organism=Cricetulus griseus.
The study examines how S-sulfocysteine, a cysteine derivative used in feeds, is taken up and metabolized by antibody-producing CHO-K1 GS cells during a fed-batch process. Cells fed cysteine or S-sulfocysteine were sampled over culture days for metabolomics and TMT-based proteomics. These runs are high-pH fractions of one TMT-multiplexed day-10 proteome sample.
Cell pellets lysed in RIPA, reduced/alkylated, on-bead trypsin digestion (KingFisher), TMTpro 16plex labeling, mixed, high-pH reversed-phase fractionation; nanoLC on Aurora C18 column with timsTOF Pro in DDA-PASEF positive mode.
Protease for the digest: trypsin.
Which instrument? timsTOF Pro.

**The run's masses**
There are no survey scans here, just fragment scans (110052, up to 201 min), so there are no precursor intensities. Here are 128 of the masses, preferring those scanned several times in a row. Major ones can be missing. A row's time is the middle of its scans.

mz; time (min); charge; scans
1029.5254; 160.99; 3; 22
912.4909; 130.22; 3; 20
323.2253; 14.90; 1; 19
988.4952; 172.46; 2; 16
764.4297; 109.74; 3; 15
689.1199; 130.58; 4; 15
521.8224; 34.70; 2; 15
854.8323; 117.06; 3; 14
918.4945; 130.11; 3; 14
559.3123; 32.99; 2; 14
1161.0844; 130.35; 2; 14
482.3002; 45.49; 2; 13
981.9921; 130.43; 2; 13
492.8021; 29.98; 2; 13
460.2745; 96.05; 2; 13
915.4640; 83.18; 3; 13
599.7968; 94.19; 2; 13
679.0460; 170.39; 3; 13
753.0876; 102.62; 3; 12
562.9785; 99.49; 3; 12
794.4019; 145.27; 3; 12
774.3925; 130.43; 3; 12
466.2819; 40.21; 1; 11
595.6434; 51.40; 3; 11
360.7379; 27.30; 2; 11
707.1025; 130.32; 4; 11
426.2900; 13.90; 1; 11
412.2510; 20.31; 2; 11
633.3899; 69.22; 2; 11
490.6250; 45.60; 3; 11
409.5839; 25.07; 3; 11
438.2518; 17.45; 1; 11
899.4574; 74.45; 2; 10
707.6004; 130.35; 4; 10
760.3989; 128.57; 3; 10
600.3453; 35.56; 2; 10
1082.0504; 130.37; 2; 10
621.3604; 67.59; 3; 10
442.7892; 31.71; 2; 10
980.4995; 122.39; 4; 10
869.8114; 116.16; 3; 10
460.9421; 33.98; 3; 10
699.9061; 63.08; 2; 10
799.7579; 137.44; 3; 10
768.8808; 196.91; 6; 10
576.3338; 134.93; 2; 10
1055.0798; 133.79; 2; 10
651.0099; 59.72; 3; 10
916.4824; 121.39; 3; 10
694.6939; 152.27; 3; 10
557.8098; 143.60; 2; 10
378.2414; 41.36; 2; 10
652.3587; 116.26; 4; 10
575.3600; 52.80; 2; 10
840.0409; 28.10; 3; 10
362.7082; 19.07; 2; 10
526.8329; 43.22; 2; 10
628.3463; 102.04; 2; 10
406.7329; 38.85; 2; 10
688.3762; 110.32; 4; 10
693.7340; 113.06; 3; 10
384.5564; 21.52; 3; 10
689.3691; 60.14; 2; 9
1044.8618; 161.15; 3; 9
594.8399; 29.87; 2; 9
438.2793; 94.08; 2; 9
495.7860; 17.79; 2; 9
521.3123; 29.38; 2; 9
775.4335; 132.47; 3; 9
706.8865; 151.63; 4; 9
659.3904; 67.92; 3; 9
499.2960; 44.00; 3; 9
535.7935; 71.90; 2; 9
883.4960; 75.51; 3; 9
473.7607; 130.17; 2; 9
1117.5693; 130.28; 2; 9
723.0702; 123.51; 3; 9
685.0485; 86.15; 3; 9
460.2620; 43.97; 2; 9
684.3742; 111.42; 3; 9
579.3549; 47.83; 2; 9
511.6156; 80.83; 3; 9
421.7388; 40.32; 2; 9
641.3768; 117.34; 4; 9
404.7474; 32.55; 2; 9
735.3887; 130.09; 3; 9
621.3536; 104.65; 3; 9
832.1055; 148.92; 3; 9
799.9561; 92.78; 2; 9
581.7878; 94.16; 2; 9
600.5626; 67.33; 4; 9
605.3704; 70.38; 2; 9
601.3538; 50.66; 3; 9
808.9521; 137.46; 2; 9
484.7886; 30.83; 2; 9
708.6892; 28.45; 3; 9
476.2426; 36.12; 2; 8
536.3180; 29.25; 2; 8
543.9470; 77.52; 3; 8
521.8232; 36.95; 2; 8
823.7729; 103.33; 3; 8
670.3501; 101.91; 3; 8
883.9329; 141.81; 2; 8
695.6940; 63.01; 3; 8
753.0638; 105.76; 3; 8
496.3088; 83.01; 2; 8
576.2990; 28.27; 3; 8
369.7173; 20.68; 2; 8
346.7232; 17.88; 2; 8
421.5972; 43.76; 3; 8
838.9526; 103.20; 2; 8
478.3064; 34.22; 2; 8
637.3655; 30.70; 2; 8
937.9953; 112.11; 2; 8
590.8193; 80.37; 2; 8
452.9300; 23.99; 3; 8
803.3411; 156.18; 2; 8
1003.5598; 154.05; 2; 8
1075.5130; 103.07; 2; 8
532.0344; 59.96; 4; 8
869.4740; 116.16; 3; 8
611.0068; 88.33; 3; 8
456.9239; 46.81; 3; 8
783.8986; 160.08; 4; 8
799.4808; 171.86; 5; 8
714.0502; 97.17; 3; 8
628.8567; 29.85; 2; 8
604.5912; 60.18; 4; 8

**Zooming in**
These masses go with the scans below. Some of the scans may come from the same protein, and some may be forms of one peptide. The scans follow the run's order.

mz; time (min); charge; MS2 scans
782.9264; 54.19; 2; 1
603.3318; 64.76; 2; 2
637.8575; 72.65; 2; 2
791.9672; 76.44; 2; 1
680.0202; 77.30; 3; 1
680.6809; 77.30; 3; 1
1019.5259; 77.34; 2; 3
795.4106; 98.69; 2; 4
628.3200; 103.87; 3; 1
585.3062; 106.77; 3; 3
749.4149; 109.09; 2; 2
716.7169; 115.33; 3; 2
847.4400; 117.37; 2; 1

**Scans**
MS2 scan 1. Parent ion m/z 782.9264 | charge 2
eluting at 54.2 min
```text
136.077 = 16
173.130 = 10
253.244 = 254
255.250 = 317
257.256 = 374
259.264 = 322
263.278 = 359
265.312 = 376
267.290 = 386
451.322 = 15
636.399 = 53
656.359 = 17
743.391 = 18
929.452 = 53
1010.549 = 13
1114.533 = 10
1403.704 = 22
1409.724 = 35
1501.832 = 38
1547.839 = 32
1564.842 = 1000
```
Proposed peptide: (tmtpro)-SYTSADGQK(tmtpro)
Chance of being right: 85%
Also possible: none
Protein: 7-dehydrocholesterol reductase (Dhcr7, A0A9J7JLT9)
Identified fragments:
136.077  immonium Y
451.322  y1
636.399  y3
656.359  b3
743.391  b4
929.452  b6
1010.549  y7
1114.533  b8
1564.842  precursor

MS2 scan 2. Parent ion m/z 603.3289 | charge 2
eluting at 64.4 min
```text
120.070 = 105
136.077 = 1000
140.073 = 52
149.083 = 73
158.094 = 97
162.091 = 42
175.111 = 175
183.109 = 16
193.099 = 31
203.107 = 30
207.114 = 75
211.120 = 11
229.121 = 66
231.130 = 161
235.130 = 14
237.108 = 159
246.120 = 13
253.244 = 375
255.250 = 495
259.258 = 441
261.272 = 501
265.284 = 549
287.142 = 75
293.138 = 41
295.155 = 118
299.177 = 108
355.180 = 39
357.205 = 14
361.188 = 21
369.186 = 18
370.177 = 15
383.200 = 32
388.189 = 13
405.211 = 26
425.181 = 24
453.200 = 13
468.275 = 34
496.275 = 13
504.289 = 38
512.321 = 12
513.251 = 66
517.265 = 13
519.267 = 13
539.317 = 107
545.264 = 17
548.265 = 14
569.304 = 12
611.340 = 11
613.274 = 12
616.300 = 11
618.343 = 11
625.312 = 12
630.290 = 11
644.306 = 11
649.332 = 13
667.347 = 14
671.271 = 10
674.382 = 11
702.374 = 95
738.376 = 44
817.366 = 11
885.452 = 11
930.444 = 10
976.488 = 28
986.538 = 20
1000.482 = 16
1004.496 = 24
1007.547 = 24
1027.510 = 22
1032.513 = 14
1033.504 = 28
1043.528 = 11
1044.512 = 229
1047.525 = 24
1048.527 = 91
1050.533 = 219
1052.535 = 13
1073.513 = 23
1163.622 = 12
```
Proposed peptide: (tmtpro)-YAYVTER
Chance of being right: 30%
Also possible: none
Protein: Probable ATP-dependent RNA helicase DDX6 (Ddx6, G3I5T3), if the peptide is right
Identified fragments:
136.077  immonium Y
158.094  y1-NH3
388.189  y3-NH3
405.211  y3
468.275  b1
539.317  b2
649.332  y5-H2O
667.347  y5
674.382  a3
702.374  b3
738.376  y6

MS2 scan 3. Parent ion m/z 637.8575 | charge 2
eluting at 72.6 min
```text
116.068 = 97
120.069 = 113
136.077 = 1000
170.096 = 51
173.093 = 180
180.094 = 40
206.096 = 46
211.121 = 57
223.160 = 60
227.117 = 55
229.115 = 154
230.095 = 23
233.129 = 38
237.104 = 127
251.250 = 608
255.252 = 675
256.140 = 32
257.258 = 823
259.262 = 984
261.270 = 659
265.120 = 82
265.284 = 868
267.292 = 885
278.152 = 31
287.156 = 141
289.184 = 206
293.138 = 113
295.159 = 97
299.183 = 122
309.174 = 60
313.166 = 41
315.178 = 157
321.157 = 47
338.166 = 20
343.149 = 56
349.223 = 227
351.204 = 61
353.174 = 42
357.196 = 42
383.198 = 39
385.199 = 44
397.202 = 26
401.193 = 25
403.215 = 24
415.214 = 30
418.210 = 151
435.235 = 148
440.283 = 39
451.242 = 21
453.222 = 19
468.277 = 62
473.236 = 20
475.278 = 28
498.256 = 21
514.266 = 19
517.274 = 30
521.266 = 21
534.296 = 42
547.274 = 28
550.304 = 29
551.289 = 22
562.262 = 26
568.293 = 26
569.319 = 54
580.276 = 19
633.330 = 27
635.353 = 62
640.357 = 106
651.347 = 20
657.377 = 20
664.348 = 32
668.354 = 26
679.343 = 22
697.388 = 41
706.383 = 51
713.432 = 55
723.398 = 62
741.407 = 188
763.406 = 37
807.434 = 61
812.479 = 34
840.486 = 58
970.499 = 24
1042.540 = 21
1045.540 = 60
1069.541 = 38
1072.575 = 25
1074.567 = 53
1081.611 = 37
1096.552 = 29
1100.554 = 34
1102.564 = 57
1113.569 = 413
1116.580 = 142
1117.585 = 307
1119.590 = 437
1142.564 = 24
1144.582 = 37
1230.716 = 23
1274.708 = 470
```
Proposed peptide: (tmtpro)-YTATVPYR
Chance of being right: 99%
Also possible: none
Protein: 7-dehydrocholesterol reductase (Dhcr7, A0A9J7JLT9)
Identified fragments:
136.077  immonium Y
309.174  y5-H2O^2
321.157  y2-NH3
418.210  y3-NH3
435.235  y3
440.283  a1
468.277  b1
517.274  y4-NH3
534.296  y4
569.319  b2
635.353  y5
640.357  b3
706.383  y6
723.398  b4-H2O
741.407  b4
807.434  y7
812.479  a5
840.486  b5
1274.708  precursor

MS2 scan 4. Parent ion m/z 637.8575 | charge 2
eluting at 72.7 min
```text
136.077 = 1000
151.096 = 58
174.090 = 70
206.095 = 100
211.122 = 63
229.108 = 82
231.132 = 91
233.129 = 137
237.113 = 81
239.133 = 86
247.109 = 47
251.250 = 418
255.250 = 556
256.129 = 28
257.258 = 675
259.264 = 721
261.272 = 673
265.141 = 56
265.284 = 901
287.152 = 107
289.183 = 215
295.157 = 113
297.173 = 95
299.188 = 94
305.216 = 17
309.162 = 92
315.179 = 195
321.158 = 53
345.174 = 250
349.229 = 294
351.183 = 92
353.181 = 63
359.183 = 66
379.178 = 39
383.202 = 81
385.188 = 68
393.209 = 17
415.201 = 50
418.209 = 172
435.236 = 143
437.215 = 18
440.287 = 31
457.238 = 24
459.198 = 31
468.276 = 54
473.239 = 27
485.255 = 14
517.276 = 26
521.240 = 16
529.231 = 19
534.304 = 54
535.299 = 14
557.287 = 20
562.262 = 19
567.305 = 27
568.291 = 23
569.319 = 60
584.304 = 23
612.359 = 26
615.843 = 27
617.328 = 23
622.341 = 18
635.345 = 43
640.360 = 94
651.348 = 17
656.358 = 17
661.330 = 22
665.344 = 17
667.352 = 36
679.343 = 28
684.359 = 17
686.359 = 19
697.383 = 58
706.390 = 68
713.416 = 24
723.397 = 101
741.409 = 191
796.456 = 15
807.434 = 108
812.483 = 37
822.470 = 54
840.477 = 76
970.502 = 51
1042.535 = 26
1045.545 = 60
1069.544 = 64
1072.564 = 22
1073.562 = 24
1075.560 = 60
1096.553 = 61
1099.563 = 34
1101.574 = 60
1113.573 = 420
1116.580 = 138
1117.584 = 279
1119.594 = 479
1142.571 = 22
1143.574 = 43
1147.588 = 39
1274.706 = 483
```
The same precursor as scan 3 and at about the same time. Shared peaks include scan 3's b3, b4, b5, y3, y4, y5, y6 and y7.
Proposed peptide: (tmtpro)-YTATVPYR
Chance of being right: 99%
Also possible: none
Protein: 7-dehydrocholesterol reductase (Dhcr7, A0A9J7JLT9)
Identified fragments:
136.077  immonium Y
305.216  whole tag
321.158  y2-NH3
418.209  y3-NH3
435.236  y3
440.287  a1
468.276  b1
517.276  y4-NH3
534.304  y4
569.319  b2
612.359  a3
622.341  b3-H2O
635.345  y5
640.360  b3
706.390  y6
713.416  a4
723.397  b4-H2O
741.409  b4
807.434  y7
812.483  a5
822.470  b5-H2O
840.477  b5
1274.706  precursor

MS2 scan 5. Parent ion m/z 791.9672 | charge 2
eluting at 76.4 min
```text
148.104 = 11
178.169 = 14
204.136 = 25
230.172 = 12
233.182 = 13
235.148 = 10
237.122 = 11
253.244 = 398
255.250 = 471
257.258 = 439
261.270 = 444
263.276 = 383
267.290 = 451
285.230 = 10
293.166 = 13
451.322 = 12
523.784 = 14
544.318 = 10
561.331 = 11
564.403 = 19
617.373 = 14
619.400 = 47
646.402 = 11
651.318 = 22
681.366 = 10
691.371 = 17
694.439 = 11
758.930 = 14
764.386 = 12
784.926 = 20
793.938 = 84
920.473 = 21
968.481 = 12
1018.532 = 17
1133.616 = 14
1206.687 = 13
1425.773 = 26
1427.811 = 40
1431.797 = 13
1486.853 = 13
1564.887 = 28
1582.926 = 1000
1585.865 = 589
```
Proposed peptide: (tmtpro)-AQGETEVLK(tmtpro)
Chance of being right: 90%
Also possible: none
Protein: Ribosome biogenesis protein NSA2 homolog (Nsa2, A0A3L7I5Q8)
Identified fragments:
451.322  y1
561.331  b3
564.403  y2
920.473  b6
1582.926  precursor

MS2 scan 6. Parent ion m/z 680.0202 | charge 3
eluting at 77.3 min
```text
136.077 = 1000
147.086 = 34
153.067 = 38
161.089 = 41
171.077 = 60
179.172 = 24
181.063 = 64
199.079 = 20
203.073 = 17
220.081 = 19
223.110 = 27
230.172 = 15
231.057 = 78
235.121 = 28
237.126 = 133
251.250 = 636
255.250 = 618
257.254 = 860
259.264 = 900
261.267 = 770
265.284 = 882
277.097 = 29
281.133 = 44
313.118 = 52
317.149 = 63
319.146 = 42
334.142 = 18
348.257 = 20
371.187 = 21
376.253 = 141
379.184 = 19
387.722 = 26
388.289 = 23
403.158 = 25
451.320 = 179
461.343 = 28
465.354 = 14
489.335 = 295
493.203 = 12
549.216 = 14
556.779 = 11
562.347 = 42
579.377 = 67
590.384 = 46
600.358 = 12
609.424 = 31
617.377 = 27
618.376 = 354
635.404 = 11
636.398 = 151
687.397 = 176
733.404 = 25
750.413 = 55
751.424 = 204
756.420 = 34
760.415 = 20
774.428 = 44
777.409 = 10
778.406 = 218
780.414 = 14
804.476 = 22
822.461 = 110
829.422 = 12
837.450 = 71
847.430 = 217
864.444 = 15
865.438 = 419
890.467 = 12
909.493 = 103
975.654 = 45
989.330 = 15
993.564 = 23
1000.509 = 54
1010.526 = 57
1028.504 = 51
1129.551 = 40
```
Compared with scan 1, the neutral mass is about 473.20 Da heavier. Shared peaks include that scan's y1 and y3. Shifted by that mass: that scan's b3 to 1129.551 (b7 here).
Proposed peptide: (tmtpro)-AIEC(cam)SYTSADGQK(tmtpro)
Chance of being right: 99%
Also possible: none
Protein: 7-dehydrocholesterol reductase (Dhcr7, A0A9J7JLT9)
Identified fragments:
136.077  immonium Y
348.257  a1
376.253  b1
451.320  y1
461.343  a2
489.335  b2
562.347  y2-NH3
579.377  y2
590.384  a3
618.376  b3
636.398  y3
750.413  a4
751.424  y4
778.406  b4
822.461  y5
847.430  b5-H2O
865.438  b5
909.493  y6
1000.509  a6
1028.504  b6
1129.551  b7

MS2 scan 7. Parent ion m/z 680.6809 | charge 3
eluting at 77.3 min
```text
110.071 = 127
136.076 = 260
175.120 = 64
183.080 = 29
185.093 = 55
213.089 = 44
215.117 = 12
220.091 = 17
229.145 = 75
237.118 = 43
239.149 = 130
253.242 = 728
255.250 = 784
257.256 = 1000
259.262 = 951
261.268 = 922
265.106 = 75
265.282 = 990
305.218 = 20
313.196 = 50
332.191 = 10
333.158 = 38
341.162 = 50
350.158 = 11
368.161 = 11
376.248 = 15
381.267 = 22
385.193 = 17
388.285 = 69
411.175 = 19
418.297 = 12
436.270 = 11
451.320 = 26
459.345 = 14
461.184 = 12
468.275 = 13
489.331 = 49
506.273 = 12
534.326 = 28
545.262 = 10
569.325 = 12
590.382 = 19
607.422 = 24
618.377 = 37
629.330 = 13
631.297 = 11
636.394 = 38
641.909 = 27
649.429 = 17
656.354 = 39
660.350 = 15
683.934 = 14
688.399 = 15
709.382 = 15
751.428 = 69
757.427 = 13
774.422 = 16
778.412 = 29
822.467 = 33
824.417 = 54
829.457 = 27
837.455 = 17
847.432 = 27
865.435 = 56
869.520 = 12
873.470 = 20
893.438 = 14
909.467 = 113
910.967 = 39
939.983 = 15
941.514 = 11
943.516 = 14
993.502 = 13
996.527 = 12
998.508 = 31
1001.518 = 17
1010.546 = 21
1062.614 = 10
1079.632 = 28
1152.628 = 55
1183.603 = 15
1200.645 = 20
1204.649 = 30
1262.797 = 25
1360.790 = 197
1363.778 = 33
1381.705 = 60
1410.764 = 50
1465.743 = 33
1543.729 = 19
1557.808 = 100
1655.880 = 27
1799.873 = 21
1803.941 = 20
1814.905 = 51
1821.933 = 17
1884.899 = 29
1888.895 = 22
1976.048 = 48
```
Proposed peptide: (tmtpro)-AIEC(cam)SYTSADGQK(tmtpro) selected as M+2
Chance of being right: 85%
Also possible: none
Protein: 7-dehydrocholesterol reductase (Dhcr7, A0A9J7JLT9)
Identified fragments:
136.076  immonium Y
376.248  b1
451.320  y1
489.331  b2
590.382  a3
618.377  b3
636.394  y3
751.428  y4
778.412  b4
822.467  y5
847.432  b5-H2O
865.435  b5
993.502  y7-NH3
1010.546  y7

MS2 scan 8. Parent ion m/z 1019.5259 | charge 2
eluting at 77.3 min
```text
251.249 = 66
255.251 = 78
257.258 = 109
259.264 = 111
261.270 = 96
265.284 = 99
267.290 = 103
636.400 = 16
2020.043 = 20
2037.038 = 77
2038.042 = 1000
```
Proposed peptide: (tmtpro)-AIEC(cam)SYTSADGQK(tmtpro)
Chance of being right: 60%
Also possible: none
Protein: 7-dehydrocholesterol reductase (Dhcr7, A0A9J7JLT9), if the peptide is right
Identified fragments:
636.400  y3
2038.042  precursor

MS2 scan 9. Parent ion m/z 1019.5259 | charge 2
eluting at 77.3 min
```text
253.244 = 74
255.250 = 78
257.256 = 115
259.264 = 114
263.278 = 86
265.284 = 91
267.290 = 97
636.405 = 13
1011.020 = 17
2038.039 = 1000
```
Proposed peptide: (tmtpro)-AIEC(cam)SYTSADGQK(tmtpro)
Chance of being right: 60%
Also possible: none
Protein: 7-dehydrocholesterol reductase (Dhcr7, A0A9J7JLT9), if the peptide is right
Identified fragments:
636.405  y3
1011.020  precursor-NH3^2
2038.039  precursor

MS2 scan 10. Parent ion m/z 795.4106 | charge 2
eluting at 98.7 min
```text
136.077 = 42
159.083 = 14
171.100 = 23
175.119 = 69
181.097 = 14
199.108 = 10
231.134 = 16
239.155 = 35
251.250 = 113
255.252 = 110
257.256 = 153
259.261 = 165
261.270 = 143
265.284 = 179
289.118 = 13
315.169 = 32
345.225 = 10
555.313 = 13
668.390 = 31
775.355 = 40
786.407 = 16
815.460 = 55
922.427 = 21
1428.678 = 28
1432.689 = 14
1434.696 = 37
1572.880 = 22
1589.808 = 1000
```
Proposed peptide: (tmtpro)-SYLFPTSAEDR
Chance of being right: 90%
Also possible: none
Protein: 7-dehydrocholesterol reductase (Dhcr7, A0A9J7JLT9)
Identified fragments:
136.077  immonium Y
175.119  y1
555.313  b2
668.390  b3
775.355  y7
786.407  precursor-H2O^2
815.460  b4
922.427  y8
1589.808  precursor

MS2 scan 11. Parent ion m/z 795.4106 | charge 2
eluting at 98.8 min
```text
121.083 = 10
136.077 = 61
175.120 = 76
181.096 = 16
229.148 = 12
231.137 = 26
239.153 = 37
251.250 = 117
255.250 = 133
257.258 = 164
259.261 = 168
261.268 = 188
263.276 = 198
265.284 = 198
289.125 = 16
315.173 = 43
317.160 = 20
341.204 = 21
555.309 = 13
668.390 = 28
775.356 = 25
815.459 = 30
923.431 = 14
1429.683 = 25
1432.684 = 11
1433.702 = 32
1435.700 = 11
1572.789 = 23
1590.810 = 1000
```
The same precursor as scan 10 and at about the same time. Shared peaks include scan 10's b2, b3, b4, y1 and y7.
Proposed peptide: (tmtpro)-SYLFPTSAEDR
Chance of being right: 90%
Also possible: none
Protein: 7-dehydrocholesterol reductase (Dhcr7, A0A9J7JLT9)
Identified fragments:
136.077  immonium Y
175.120  y1
555.309  b2
668.390  b3
775.356  y7
815.459  b4

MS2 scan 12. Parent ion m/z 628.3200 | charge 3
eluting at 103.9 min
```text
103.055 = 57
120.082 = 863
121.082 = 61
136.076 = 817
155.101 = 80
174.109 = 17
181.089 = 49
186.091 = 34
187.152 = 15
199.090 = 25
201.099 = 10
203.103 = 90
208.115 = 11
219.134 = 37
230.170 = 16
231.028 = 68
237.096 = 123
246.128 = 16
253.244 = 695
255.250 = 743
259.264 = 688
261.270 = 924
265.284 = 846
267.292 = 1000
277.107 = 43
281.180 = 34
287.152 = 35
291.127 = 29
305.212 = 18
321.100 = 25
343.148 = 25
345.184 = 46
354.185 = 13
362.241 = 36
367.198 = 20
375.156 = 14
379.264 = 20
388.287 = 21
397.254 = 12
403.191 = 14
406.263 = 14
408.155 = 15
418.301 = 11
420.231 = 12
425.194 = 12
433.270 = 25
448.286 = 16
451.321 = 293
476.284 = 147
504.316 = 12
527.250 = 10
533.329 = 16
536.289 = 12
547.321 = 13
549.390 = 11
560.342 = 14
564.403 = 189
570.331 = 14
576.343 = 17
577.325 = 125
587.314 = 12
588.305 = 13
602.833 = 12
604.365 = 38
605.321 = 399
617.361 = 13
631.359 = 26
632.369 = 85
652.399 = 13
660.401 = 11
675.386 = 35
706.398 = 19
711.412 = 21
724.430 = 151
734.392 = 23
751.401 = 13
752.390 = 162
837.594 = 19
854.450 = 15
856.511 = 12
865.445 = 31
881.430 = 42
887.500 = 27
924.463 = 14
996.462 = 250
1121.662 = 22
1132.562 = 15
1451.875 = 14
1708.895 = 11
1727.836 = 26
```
Proposed peptide: (tmtpro)-GNEFEDYC(cam)LK(tmtpro)
Chance of being right: 99%
Also possible: none
Protein: Probable ATP-dependent RNA helicase DDX6 (Ddx6, G3I5T3)
Identified fragments:
120.082  immonium F
136.076  immonium Y
305.212  whole tag
362.241  b1
448.286  a2
451.321  y1
476.284  b2
564.403  y2
577.325  a3
587.314  b3-H2O
588.305  b3-NH3
605.321  b3
724.430  y3
734.392  b4-H2O
752.390  b4
881.430  b5
887.500  y4
996.462  b6

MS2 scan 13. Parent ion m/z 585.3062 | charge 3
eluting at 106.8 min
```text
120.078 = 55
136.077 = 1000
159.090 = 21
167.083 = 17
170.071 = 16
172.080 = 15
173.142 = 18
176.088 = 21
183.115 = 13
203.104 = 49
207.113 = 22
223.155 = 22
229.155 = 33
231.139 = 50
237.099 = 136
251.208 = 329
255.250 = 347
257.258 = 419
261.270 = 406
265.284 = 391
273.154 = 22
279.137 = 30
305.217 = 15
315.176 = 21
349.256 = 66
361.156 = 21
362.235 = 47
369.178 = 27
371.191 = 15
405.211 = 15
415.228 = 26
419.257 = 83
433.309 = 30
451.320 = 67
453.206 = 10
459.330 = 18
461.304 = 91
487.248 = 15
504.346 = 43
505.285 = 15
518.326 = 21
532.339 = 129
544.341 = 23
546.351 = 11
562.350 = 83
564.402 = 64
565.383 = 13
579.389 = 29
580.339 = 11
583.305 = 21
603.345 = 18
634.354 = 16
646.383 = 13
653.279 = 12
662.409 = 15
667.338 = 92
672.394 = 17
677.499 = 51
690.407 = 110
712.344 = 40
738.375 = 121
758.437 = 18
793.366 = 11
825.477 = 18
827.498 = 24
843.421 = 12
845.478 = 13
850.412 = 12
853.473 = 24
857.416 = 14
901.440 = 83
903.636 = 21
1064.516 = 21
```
Proposed peptide: (tmtpro)-GVTQYYAYVTER
Chance of being right: 99%
Also possible: none
Protein: Probable ATP-dependent RNA helicase DDX6 (Ddx6, G3I5T3)
Identified fragments:
136.077  immonium Y
362.235  b1
405.211  y3
433.309  a2
461.304  b2
487.248  y4-NH3
544.341  b3-H2O
562.350  b3
667.338  y5
672.394  b4-H2O
690.407  b4
738.375  y6
825.477  a5
853.473  b5
901.440  y7

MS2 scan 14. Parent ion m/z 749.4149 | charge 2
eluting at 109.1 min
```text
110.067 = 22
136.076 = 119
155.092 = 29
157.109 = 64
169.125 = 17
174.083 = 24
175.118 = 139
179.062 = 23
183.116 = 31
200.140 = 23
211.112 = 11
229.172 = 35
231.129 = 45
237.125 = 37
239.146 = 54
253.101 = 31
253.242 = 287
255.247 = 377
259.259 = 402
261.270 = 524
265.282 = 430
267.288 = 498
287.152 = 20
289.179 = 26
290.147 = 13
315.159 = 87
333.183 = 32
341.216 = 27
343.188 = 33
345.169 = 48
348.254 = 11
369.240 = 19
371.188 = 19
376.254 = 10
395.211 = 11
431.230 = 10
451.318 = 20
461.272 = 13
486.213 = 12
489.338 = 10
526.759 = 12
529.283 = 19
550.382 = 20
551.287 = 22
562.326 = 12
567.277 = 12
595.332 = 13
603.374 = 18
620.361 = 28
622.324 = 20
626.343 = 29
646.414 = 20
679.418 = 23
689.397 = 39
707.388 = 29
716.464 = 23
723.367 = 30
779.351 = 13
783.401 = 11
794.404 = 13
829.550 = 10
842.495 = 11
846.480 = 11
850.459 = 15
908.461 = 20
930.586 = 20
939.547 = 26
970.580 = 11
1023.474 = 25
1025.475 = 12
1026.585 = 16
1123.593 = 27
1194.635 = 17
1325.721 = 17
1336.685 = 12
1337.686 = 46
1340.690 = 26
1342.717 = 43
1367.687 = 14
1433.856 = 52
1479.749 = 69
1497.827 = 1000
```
Proposed peptide: (tmtpro)-AINLITYDDR
Chance of being right: 75%
Also possible: none
Protein: Probable ATP-dependent RNA helicase DDX6 (Ddx6, G3I5T3), if the peptide is right
Identified fragments:
136.076  immonium Y
157.109  y1-H2O
175.118  y1
290.147  y2
348.254  a1
376.254  b1
489.338  b2
603.374  b3
716.464  b4
829.550  b5
930.586  b6
1497.827  precursor

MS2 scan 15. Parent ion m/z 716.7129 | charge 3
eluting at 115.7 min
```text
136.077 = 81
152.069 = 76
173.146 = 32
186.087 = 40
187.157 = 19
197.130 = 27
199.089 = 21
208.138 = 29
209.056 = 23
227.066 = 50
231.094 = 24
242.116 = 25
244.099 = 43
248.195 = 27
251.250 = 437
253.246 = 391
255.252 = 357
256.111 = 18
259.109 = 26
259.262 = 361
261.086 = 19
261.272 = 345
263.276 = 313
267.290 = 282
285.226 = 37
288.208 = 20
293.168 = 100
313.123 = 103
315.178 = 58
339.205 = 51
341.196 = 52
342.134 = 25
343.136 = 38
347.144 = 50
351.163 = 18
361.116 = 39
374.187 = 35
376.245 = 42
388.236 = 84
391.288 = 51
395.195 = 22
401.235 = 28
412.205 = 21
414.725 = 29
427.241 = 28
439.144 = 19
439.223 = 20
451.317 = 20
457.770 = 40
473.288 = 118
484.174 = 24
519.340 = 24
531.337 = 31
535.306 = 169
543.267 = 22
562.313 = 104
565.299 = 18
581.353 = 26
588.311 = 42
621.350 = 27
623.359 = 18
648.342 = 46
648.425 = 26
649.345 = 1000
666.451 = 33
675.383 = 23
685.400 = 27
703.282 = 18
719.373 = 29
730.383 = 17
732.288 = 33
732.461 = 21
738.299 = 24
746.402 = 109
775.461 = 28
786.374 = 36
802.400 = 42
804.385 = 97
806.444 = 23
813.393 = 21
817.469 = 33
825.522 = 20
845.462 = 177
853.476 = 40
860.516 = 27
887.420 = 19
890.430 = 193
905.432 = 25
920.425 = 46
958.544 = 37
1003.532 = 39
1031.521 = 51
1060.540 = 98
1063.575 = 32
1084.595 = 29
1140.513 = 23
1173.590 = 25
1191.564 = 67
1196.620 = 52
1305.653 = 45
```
Proposed peptide: unassigned

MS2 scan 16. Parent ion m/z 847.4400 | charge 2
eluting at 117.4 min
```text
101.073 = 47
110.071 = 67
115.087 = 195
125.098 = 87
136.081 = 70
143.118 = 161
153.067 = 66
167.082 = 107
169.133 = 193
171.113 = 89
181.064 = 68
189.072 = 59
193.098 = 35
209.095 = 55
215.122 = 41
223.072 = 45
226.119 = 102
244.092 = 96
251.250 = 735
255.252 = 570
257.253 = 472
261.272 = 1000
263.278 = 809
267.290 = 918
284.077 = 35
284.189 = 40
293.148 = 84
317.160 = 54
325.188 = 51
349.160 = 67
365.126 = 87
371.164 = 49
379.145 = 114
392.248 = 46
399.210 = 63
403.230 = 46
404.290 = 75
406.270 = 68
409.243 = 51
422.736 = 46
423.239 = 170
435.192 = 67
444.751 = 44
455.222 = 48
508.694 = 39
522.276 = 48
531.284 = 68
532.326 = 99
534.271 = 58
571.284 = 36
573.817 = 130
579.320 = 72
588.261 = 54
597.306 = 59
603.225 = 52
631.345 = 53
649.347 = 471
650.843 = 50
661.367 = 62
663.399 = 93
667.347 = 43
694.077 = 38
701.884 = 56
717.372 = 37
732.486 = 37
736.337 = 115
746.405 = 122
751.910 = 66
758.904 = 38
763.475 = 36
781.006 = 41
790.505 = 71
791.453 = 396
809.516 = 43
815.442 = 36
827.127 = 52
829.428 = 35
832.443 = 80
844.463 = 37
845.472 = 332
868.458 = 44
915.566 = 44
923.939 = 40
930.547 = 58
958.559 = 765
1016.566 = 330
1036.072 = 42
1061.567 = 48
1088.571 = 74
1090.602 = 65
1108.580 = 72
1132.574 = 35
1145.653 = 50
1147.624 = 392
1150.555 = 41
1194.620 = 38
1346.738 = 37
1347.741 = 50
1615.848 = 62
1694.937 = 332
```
Proposed peptide: (tmtpro)-TENPVIMGLSSQN
Chance of being right: 99%
Also possible: none
Protein: Probable ATP-dependent RNA helicase DDX6 (Ddx6, G3I5T3)
Identified fragments:
101.073  immonium Q
244.092  y2-NH3
406.270  b1
435.192  y4
588.261  y6-NH3
631.345  b3-H2O
649.347  b3
736.337  y7
746.405  b4
845.472  b5
958.559  b6
1346.738  b10
1347.741  b10 M+1

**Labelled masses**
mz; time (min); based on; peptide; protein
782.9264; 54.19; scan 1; (tmtpro)-SYTSADGQK(tmtpro); Dhcr7
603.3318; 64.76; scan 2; (tmtpro)-YAYVTER (only a guess); Ddx6, if the peptide is right
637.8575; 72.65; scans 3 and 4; (tmtpro)-YTATVPYR; Dhcr7
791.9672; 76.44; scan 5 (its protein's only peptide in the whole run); (tmtpro)-AQGETEVLK(tmtpro); Nsa2 (rests on one peptide)
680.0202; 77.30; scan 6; (tmtpro)-AIEC(cam)SYTSADGQK(tmtpro); Dhcr7
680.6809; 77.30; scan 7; (tmtpro)-AIEC(cam)SYTSADGQK(tmtpro) selected as M+2; Dhcr7
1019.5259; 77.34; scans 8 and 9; (tmtpro)-AIEC(cam)SYTSADGQK(tmtpro) (uncertain); Dhcr7, if the peptide is right
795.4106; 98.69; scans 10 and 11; (tmtpro)-SYLFPTSAEDR; Dhcr7
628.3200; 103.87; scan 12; (tmtpro)-GNEFEDYC(cam)LK(tmtpro); Ddx6
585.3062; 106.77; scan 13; (tmtpro)-GVTQYYAYVTER; Ddx6
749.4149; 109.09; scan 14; (tmtpro)-AINLITYDDR (uncertain); Ddx6, if the peptide is right
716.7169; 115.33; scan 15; no label; -
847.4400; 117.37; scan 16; (tmtpro)-TENPVIMGLSSQN; Ddx6

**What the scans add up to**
- Scans 1, 3, 4, 6, 7, 10 and 11: 4 peptides of 7-dehydrocholesterol reductase (Dhcr7, A0A9J7JLT9). These scans cover residues 227-237, 405-417 and 490-497 of its 503 residues. Scans 8 and 9 may belong here too.
- Scans 12, 13 and 16: 3 peptides of Probable ATP-dependent RNA helicase DDX6 (Ddx6, G3I5T3). These scans cover residues 6-18, 95-104 and 308-319 of its 483 residues. Scans 2 and 14 may belong here too.